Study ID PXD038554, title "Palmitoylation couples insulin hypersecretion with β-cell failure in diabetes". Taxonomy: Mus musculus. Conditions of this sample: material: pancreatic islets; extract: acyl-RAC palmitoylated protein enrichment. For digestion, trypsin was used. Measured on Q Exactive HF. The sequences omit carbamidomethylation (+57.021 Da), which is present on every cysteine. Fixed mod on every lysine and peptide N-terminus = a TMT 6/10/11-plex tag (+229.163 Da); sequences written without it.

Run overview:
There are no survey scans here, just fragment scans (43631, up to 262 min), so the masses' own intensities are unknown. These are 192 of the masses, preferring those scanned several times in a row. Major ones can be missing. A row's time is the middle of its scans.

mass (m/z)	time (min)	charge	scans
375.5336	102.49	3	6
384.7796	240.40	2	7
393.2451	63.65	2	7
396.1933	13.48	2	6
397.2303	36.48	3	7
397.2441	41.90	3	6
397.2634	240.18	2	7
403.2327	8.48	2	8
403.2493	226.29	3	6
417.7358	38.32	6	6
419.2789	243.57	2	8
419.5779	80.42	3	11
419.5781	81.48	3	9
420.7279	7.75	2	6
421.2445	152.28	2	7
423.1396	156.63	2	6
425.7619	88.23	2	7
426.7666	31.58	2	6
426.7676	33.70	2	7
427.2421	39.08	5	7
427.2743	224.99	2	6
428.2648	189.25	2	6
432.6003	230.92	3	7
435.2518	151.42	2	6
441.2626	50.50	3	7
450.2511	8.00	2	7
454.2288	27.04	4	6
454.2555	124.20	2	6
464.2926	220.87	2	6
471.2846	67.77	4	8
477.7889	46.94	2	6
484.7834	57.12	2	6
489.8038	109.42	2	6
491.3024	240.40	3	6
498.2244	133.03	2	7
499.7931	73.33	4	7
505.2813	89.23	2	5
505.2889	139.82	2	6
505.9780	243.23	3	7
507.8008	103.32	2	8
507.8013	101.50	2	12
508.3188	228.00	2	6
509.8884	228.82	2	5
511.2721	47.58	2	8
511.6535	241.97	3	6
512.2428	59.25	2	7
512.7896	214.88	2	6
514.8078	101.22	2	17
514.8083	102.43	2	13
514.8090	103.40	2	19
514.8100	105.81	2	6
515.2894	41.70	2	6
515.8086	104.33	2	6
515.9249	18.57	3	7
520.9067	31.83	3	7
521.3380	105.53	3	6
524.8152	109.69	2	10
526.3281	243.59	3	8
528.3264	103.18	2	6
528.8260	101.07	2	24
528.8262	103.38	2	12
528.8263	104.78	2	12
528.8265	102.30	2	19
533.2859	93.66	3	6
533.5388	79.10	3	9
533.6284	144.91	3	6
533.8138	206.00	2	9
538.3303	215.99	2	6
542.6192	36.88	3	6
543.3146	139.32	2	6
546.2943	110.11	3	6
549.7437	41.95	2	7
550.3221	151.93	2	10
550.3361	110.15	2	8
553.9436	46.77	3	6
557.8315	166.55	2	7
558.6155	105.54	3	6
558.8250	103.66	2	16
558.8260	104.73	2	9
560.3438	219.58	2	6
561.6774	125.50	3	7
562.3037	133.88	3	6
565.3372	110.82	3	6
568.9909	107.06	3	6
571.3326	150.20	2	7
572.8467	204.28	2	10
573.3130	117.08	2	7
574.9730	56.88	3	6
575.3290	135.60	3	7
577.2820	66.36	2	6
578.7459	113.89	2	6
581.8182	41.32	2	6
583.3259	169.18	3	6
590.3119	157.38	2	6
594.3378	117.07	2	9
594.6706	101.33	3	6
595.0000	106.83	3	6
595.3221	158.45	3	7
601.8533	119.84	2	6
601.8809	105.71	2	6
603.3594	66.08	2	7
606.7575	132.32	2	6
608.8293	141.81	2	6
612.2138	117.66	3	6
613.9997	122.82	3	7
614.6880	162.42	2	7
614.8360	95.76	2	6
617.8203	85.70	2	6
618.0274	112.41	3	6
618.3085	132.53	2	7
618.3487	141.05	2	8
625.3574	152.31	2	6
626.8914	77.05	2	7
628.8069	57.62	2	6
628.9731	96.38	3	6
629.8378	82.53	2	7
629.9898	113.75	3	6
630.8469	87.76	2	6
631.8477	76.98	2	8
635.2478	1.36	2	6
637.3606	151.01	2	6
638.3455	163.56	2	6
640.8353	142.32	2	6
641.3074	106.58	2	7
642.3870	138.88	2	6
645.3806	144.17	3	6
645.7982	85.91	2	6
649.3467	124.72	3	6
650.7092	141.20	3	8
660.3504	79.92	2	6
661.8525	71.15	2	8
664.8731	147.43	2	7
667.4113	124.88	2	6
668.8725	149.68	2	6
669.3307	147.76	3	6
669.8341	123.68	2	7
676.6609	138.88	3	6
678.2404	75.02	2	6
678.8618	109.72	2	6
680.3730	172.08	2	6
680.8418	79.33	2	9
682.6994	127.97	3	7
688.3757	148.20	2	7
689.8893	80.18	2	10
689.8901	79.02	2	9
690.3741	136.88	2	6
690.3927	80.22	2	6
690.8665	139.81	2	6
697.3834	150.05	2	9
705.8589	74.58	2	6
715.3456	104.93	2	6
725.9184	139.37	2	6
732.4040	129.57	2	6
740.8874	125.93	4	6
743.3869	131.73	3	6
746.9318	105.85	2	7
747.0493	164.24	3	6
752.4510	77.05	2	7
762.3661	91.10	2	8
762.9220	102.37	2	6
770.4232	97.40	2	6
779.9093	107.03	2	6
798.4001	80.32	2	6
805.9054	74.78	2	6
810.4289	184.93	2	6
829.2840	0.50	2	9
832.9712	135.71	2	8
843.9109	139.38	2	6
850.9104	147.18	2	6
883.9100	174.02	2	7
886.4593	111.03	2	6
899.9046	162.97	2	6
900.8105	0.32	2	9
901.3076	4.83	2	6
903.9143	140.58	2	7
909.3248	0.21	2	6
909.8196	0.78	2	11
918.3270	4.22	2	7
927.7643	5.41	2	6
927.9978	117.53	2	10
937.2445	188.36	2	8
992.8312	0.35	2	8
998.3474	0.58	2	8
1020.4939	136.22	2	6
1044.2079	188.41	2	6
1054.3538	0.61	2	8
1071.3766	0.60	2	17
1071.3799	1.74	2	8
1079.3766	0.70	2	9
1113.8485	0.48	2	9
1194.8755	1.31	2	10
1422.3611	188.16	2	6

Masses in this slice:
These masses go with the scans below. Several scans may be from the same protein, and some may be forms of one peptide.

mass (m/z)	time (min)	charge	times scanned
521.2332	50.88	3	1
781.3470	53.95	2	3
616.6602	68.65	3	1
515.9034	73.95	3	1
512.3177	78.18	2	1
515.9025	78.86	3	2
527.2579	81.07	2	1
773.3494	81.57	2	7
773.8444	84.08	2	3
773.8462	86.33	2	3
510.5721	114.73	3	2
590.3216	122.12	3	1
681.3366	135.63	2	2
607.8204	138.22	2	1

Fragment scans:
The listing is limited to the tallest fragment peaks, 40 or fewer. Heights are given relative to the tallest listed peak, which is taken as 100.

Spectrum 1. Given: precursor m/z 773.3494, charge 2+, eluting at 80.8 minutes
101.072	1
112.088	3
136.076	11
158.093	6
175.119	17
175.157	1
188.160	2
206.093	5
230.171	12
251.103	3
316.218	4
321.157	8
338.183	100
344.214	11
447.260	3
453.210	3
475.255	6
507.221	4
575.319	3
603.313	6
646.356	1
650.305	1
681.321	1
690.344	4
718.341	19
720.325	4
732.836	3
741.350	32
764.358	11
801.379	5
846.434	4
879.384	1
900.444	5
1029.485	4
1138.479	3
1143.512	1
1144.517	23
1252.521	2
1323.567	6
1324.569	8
Assignment: NMQDM[Oxidation]VEDYR, 99%
What each peak is: 338.183 (y2+) | 741.350 (p-CH4SO++) | 1144.517 (b8-CH4SO+) | 718.341 (b4+) | 175.119 (y1+) | 230.171 (cleaved tag) | 344.214 (b1+) | 764.358 (y6-CH4SO+) | 136.076 (imm Y) | 321.157 (y2-NH3+) | 475.255 (b2+) | 158.093 (y1-NH3+) | 603.313 (b3+) | 801.379 (b5-CH4SO+) | 900.444 (b6-CH4SO+) | 1029.485 (b7-CH4SO+) | 316.218 (a1+) | 690.344 (a4+) | 447.260 (a2+) | 453.210 (y3+) | 575.319 (a3+) | 1138.479 (y9-CH4SO+) | 112.088 (imm R-NH3) | 101.072 (imm Q) | 879.384 (y7-CH4SO+) | 681.321 (y5+)

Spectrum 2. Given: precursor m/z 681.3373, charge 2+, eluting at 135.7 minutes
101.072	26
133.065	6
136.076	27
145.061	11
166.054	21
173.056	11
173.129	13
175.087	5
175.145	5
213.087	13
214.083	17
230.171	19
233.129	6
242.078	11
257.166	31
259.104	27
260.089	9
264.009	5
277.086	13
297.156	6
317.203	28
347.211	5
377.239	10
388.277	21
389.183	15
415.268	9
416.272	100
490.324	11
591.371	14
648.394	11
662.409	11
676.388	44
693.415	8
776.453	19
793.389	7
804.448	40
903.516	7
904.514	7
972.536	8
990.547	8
Assignment: FITANQYEM[Oxidation], 99%
What each peak is: 136.076 (imm Y) | 101.072 (imm Q) | 166.054 (y1+) | 776.453 (b5+) | 230.171 (cleaved tag) | 591.371 (b3+) | 277.086 (y2-H2O+) | 490.324 (b2+) | 662.409 (b4+) | 377.239 (b1+) | 904.514 (b6+)

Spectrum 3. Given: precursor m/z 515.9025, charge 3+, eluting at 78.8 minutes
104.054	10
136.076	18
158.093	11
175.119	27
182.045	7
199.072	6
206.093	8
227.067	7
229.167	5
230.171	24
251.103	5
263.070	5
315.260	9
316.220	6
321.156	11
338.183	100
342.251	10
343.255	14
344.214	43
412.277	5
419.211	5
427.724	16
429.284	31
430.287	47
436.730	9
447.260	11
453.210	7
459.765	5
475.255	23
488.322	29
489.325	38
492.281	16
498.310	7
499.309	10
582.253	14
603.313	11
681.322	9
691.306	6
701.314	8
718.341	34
Same neutral mass as scan 1, in a different charge state, but 2 min earlier. Recurring here: scan 1's b1+, b2+, b3+, b4+, y1+, y2+, y3+ and y5+.
Assignment: NMQDM[Oxidation]VEDYR, 99%
What each peak is: 338.183 (y2+) | 344.214 (b1+) | 718.341 (b4+) | 175.119 (y1+) | 230.171 (cleaved tag) | 475.255 (b2+) | 136.076 (imm Y) | 582.253 (y4+) | 158.093 (y1-NH3+) | 447.260 (a2+) | 603.313 (b3+) | 321.156 (y2-NH3+) | 104.054 (imm M) | 681.322 (y5+) | 701.314 (b4-NH3+) | 453.210 (y3+) | 316.220 (a1+) | 263.070 (int DM[Oxidation])

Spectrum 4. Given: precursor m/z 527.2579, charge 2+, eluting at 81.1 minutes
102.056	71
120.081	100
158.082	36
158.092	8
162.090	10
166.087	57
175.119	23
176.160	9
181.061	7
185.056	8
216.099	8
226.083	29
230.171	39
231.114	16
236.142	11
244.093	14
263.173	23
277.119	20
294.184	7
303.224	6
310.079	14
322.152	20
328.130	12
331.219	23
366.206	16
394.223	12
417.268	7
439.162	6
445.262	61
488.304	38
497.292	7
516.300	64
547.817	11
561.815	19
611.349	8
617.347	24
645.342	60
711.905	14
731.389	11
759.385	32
Assignment: TNAENEF, 98%
What each peak is: 120.081 (imm F) | 102.056 (imm E) | 516.300 (b3+) | 445.262 (b2+) | 645.342 (b4+) | 166.087 (y1+) | 230.171 (cleaved tag) | 488.304 (a3+) | 759.385 (b5+) | 226.083 (int EN-H2O) | 617.347 (a4+) | 331.219 (b1+) | 277.119 (y2-H2O+) | 244.093 (int EN) | 731.389 (a5+) | 216.099 (int EN-CO) | 417.268 (a2+) | 303.224 (a1+)

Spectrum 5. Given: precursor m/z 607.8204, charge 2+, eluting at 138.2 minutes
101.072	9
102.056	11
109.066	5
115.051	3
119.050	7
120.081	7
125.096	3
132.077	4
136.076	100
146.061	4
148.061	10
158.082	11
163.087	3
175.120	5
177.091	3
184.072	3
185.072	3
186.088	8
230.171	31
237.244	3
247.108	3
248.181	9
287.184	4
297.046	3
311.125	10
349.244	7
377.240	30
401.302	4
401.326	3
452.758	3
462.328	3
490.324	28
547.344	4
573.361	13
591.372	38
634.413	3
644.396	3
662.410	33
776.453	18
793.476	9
Against scan 2, the neutral mass is about 147.03 Da lighter. Recurring here: that scan's b1+, b2+, b3+, b4+ and b5+.
Assignment: FITANQYE, 99%
What each peak is: 136.076 (imm Y) | 591.372 (b3+) | 662.410 (b4+) | 230.171 (cleaved tag) | 377.240 (b1+) | 490.324 (b2+) | 776.453 (b5+) | 573.361 (b3-H2O+) | 102.056 (imm E) | 148.061 (y1+) | 311.125 (y2+) | 101.072 (imm Q) | 186.088 (int AN) | 120.081 (imm F) | 349.244 (a1+) | 634.413 (a4+) | 644.396 (b4-H2O+) | 462.328 (a2+)

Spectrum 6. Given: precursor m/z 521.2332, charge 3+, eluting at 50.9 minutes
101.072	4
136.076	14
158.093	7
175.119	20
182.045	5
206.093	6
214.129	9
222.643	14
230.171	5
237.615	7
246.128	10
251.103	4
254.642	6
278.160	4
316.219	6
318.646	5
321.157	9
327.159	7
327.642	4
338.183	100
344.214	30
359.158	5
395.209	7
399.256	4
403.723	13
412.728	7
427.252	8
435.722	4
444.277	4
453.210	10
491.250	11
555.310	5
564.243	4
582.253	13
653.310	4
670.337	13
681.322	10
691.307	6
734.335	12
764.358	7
Compared with scan 3, the neutral mass is about 15.99 Da heavier. Recurring here: scan 3's b1+, y1+, y2+, y3+, y4+ and y5+. Shifted by that mass: that scan's b2+ to 491.250, b4+ to 734.335.
Assignment: NM[Oxidation]QDM[Oxidation]VEDYR, 99%
What each peak is: 338.183 (y2+) | 344.214 (b1+) | 175.119 (y1+) | 136.076 (imm Y) | 582.253 (y4+) | 670.337 (b4-CH4SO+) | 734.335 (b4+) | 491.250 (b2+) | 453.210 (y3+) | 681.322 (y5+) | 321.157 (y2-NH3+) | 427.252 (b2-CH4SO+) | 158.093 (y1-NH3+) | 764.358 (y6-CH4SO+) | 316.219 (a1+) | 230.171 (cleaved tag) | 555.310 (b3-CH4SO+) | 564.243 (y4-H2O+) | 101.072 (imm Q)

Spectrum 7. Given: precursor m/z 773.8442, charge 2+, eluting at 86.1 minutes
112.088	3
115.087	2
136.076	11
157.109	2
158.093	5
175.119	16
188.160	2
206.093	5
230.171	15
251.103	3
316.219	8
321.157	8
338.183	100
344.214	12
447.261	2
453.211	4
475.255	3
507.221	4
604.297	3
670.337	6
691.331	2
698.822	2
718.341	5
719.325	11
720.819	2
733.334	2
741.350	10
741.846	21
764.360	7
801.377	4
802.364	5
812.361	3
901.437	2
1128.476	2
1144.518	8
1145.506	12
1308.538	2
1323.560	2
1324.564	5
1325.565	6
Relative to scan 3, the neutral mass is about 0.99 Da heavier. The peaks in common include scan 3's b1+, b2+, y1+, y2+ and y3+. Shifted by that mass: that scan's b3+ to 604.297, b4+ to 719.325.
Assignment: NMQ[Deamidated]DM[Oxidation]VEDYR, 95%
What each peak is: 338.183 (y2+) | 741.846 (p-CH4SO++) | 175.119 (y1+) | 230.171 (cleaved tag) | 344.214 (b1+) | 1145.506 (b8-CH4SO+) | 136.076 (imm Y) | 719.325 (b4+) | 316.219 (a1+) | 321.157 (y2-NH3+) | 764.360 (y6-CH4SO+) | 158.093 (y1-NH3+) | 802.364 (b5-CH4SO+) | 453.211 (y3+) | 475.255 (b2+) | 604.297 (b3+) | 112.088 (imm R-NH3) | 447.261 (a2+) | 901.437 (b6-CH4SO+) | 691.331 (a4+) | 157.109 (y1-H2O+)

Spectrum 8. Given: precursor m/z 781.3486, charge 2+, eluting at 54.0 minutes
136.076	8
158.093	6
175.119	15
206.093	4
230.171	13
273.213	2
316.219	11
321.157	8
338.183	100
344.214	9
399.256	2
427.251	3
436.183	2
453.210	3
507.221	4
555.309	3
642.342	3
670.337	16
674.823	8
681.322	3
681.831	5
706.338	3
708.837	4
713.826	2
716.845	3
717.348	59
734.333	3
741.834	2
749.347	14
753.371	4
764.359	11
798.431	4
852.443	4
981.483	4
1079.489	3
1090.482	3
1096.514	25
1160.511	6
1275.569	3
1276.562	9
Same neutral mass as scan 6, at another charge, but 3 min later. Recurring here: that scan's b1+, b4+, y1+, y2+, y3+ and y5+.
Assignment: NM[Oxidation]QDM[Oxidation]VEDYR, 99%
What each peak is: 338.183 (y2+) | 670.337 (b4-CH4SO+) | 175.119 (y1+) | 749.347 (p-CH4SO++) | 230.171 (cleaved tag) | 764.359 (y6-CH4SO+) | 316.219 (a1+) | 344.214 (b1+) | 136.076 (imm Y) | 321.157 (y2-NH3+) | 1160.511 (b8-CH4SO+) | 158.093 (y1-NH3+) | 427.251 (b2-CH4SO+) | 453.210 (y3+) | 681.322 (y5+) | 734.333 (b4+) | 706.338 (a4+) | 555.309 (b3-CH4SO+) | 436.183 (y3-NH3+)

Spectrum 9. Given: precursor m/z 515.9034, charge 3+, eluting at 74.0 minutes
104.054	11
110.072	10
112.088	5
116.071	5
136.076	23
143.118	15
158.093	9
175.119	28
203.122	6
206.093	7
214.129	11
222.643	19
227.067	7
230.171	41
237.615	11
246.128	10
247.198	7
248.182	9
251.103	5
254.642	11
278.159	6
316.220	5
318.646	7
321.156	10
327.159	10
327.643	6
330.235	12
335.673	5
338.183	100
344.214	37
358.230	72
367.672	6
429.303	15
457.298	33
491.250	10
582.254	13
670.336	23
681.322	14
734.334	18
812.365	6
Same precursor as scan 3, but 5 min earlier. A modification may sit on another residue here, which would move the fragments between the two sites. Shared peaks include scan 3's b1+, y1+, y2+, y4+ and y5+.
Assignment: NM[Oxidation]QDMVEDYR, 99%
What each peak is: 338.183 (y2+) | 230.171 (cleaved tag) | 344.214 (b1+) | 175.119 (y1+) | 670.336 (b4-CH4SO+) | 136.076 (imm Y) | 734.334 (b4+) | 681.322 (y5+) | 582.254 (y4+) | 104.054 (imm M) | 491.250 (b2+) | 321.156 (y2-NH3+) | 158.093 (y1-NH3+) | 812.365 (y6+) | 316.220 (a1+) | 112.088 (imm R-NH3)

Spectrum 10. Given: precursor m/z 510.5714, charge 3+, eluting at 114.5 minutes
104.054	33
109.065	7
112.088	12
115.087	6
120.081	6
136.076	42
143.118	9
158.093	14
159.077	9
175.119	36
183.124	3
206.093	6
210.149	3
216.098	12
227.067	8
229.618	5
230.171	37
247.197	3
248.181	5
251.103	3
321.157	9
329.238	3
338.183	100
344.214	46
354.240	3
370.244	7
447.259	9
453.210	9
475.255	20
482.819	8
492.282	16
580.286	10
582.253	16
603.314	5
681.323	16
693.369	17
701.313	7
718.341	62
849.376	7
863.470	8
Relative to scan 1, this peptide measures about 15.99 Da lighter. Recurring here: that scan's b1+, b2+, b3+, b4+, y1+, y2+, y3+ and y5+.
Assignment: NMQDMVEDYR, 99%
What each peak is: 338.183 (y2+) | 718.341 (b4+) | 344.214 (b1+) | 136.076 (imm Y) | 230.171 (cleaved tag) | 175.119 (y1+) | 104.054 (imm M) | 475.255 (b2+) | 681.323 (y5+) | 582.253 (y4+) | 158.093 (y1-NH3+) | 112.088 (imm R-NH3) | 321.157 (y2-NH3+) | 447.259 (a2+) | 453.210 (y3+) | 701.313 (b4-NH3+) | 849.376 (b5+) | 603.314 (b3+)

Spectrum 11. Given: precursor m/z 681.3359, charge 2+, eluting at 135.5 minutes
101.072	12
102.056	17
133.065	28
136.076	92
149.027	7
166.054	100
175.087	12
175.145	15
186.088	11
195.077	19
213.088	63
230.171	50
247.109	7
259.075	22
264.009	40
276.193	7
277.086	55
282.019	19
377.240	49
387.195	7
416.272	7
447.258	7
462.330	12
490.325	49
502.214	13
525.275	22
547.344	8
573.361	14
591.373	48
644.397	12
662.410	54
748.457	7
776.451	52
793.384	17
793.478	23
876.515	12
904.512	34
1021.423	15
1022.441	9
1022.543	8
The same precursor as scan 2 and at about the same time. Shared peaks include that scan's b1+, b2+, b3+, b4+, b5+, b6+ and y1+.
Assignment: FITANQYEM[Oxidation], 99%
What each peak is: 166.054 (y1+) | 136.076 (imm Y) | 277.086 (y2-H2O+) | 662.410 (b4+) | 776.451 (b5+) | 230.171 (cleaved tag) | 490.325 (b2+) | 377.240 (b1+) | 591.373 (b3+) | 904.512 (b6+) | 102.056 (imm E) | 573.361 (b3-H2O+) | 644.397 (b4-H2O+) | 876.515 (a6+) | 101.072 (imm Q) | 462.330 (a2+) | 186.088 (int AN) | 748.457 (a5+)

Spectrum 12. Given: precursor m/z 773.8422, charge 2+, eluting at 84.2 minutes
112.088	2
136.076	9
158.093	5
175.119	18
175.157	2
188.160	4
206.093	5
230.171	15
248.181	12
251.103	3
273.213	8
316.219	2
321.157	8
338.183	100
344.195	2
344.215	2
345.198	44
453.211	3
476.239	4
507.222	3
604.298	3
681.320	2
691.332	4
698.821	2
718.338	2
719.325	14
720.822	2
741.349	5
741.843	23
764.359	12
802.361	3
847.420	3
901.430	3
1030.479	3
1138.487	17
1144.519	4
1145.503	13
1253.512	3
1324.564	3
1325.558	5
Same precursor as scan 7, but 2 min earlier. A modification may sit on another residue here, which would move the fragments between the two sites. The peaks in common include scan 7's b3+, b4+, y1+, y2+ and y3+.
Assignment: N[Deamidated]MQDM[Oxidation]VEDYR, 98%
What each peak is: 338.183 (y2+) | 345.198 (b1+) | 741.843 (p-CH4SO++) | 175.119 (y1+) | 1138.487 (y9-CH4SO+) | 230.171 (cleaved tag) | 719.325 (b4+) | 1145.503 (b8-CH4SO+) | 764.359 (y6-CH4SO+) | 136.076 (imm Y) | 321.157 (y2-NH3+) | 158.093 (y1-NH3+) | 691.332 (a4+) | 476.239 (b2+) | 453.211 (y3+) | 802.361 (b5-CH4SO+) | 604.298 (b3+) | 1030.479 (b7-CH4SO+) | 901.430 (b6-CH4SO+) | 112.088 (imm R-NH3) | 681.320 (y5+)

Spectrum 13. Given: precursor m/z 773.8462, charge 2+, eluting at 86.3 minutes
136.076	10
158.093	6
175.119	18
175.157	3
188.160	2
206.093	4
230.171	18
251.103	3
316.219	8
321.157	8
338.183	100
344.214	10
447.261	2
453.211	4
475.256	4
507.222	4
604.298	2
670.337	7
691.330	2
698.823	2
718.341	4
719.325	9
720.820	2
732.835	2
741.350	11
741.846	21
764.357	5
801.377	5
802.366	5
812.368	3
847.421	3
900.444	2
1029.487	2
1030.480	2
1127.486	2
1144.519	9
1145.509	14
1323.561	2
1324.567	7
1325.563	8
Same precursor as scan 7 and at about the same time. The peaks in common include scan 7's b1+, b2+, b3+, b4+, y1+, y2+ and y3+.
Assignment: NMQ[Deamidated]DM[Oxidation]VEDYR, 80% / NMQDM[Oxidation]VEDYR isolated at M+1, 15%
The 1 Da shift has two readings: isotope or deamidation.
What each peak is, taking the likeliest candidate: 338.183 (y2+) | 741.846 (p-CH4SO++) | 175.119 (y1+) | 230.171 (cleaved tag) | 1145.509 (b8-CH4SO+) | 344.214 (b1+) | 136.076 (imm Y) | 719.325 (b4+) | 316.219 (a1+) | 321.157 (y2-NH3+) | 158.093 (y1-NH3+) | 802.366 (b5-CH4SO+) | 764.357 (y6-CH4SO+) | 475.256 (b2+) | 453.211 (y3+) | 604.298 (b3+) | 447.261 (a2+) | 1030.480 (b7-CH4SO+) | 691.330 (a4+)

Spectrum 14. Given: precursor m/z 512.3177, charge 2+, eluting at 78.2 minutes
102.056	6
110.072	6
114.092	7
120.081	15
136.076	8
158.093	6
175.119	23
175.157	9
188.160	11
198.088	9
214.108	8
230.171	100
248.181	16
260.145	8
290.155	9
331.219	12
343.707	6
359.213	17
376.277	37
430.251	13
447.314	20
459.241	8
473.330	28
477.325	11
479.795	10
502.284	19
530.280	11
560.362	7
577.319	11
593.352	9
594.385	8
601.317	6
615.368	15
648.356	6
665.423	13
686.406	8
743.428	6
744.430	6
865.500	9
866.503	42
Assignment: no peptide assigned
Several fragments fit a peptide of similar m/z: GAGSIAGASASPK/3 at m/z 511.30, with 376.277 (y1+) | 473.330 (y2+) | 502.284 (b4+) | 560.362 (y3+) | 615.368 (b5+) | 686.406 (b6+) | 743.428 (b7+)

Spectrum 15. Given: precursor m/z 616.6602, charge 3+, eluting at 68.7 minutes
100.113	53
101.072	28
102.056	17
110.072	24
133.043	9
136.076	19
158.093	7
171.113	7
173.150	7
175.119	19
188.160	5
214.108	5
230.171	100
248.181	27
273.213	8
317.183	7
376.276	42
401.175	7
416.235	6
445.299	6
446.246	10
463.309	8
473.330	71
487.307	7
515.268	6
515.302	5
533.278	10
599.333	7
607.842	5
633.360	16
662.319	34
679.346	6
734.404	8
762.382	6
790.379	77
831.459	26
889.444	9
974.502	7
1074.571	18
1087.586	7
Assignment: ESSEQVQPTCPK, 99%
What each peak is: 230.171 (cleaved tag) | 790.379 (b5+) | 473.330 (y2+) | 376.276 (y1+) | 662.319 (b4+) | 101.072 (imm Q) | 831.459 (y5+) | 102.056 (imm E) | 633.360 (y3+) | 446.246 (b2+) | 533.278 (b3+) | 133.043 (imm C(cam)) | 889.444 (b6+) | 734.404 (y4+) | 317.183 (y3++) | 416.235 (y5++) | 515.268 (b3-H2O+) | 762.382 (a5+)

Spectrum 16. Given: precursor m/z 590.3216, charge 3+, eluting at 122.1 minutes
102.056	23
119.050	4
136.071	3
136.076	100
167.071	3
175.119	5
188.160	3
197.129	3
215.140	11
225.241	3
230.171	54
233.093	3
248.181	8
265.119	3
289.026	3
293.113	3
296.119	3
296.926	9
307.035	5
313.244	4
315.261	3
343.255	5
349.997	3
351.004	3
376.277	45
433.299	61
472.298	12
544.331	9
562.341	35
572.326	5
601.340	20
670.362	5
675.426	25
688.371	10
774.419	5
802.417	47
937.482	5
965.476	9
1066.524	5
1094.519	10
Assignment: LEESNYELEGK, 99%
What each peak is: 136.076 (imm Y) | 433.299 (y2+) | 230.171 (cleaved tag) | 802.417 (b5+) | 376.277 (y1+) | 562.341 (y3+) | 675.426 (y4+) | 102.056 (imm E) | 601.340 (b3+) | 472.298 (b2+) | 688.371 (b4+) | 1094.519 (b7+) | 544.331 (y3-H2O+) | 965.476 (b6+) | 343.255 (b1+) | 937.482 (a6+) | 1066.524 (a7+) | 774.419 (a5+) | 670.362 (b4-H2O+) | 293.113 (int YE) | 265.119 (int YE-CO) | 315.261 (a1+)

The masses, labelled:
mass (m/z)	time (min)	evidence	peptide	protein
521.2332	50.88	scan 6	NM[Oxidation]QDM[Oxidation]VEDYR	-
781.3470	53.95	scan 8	NM[Oxidation]QDM[Oxidation]VEDYR	-
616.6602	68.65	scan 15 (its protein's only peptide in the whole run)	ESSEQVQPTCPK	Tspan2 (rests on one peptide)
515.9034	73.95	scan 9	NM[Oxidation]QDMVEDYR	-
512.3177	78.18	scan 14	not assigned	-
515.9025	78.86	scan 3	NMQDM[Oxidation]VEDYR	-
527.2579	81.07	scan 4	TNAENEF	-
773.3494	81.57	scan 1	NMQDM[Oxidation]VEDYR	-
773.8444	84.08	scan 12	N[Deamidated]MQDM[Oxidation]VEDYR	-
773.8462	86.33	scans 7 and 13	NMQ[Deamidated]DM[Oxidation]VEDYR	-
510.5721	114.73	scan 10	NMQDMVEDYR	-
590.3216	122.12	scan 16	LEESNYELEGK	-
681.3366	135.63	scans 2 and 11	FITANQYEM[Oxidation]	Tspan7
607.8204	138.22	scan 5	FITANQYE	Tspan7

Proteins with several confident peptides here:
- Scans 2, 5 and 11: 2 peptides of Tetraspanin-7 (Tspan7, Q62283). These scans cover residues 240-248 of its 249 residues.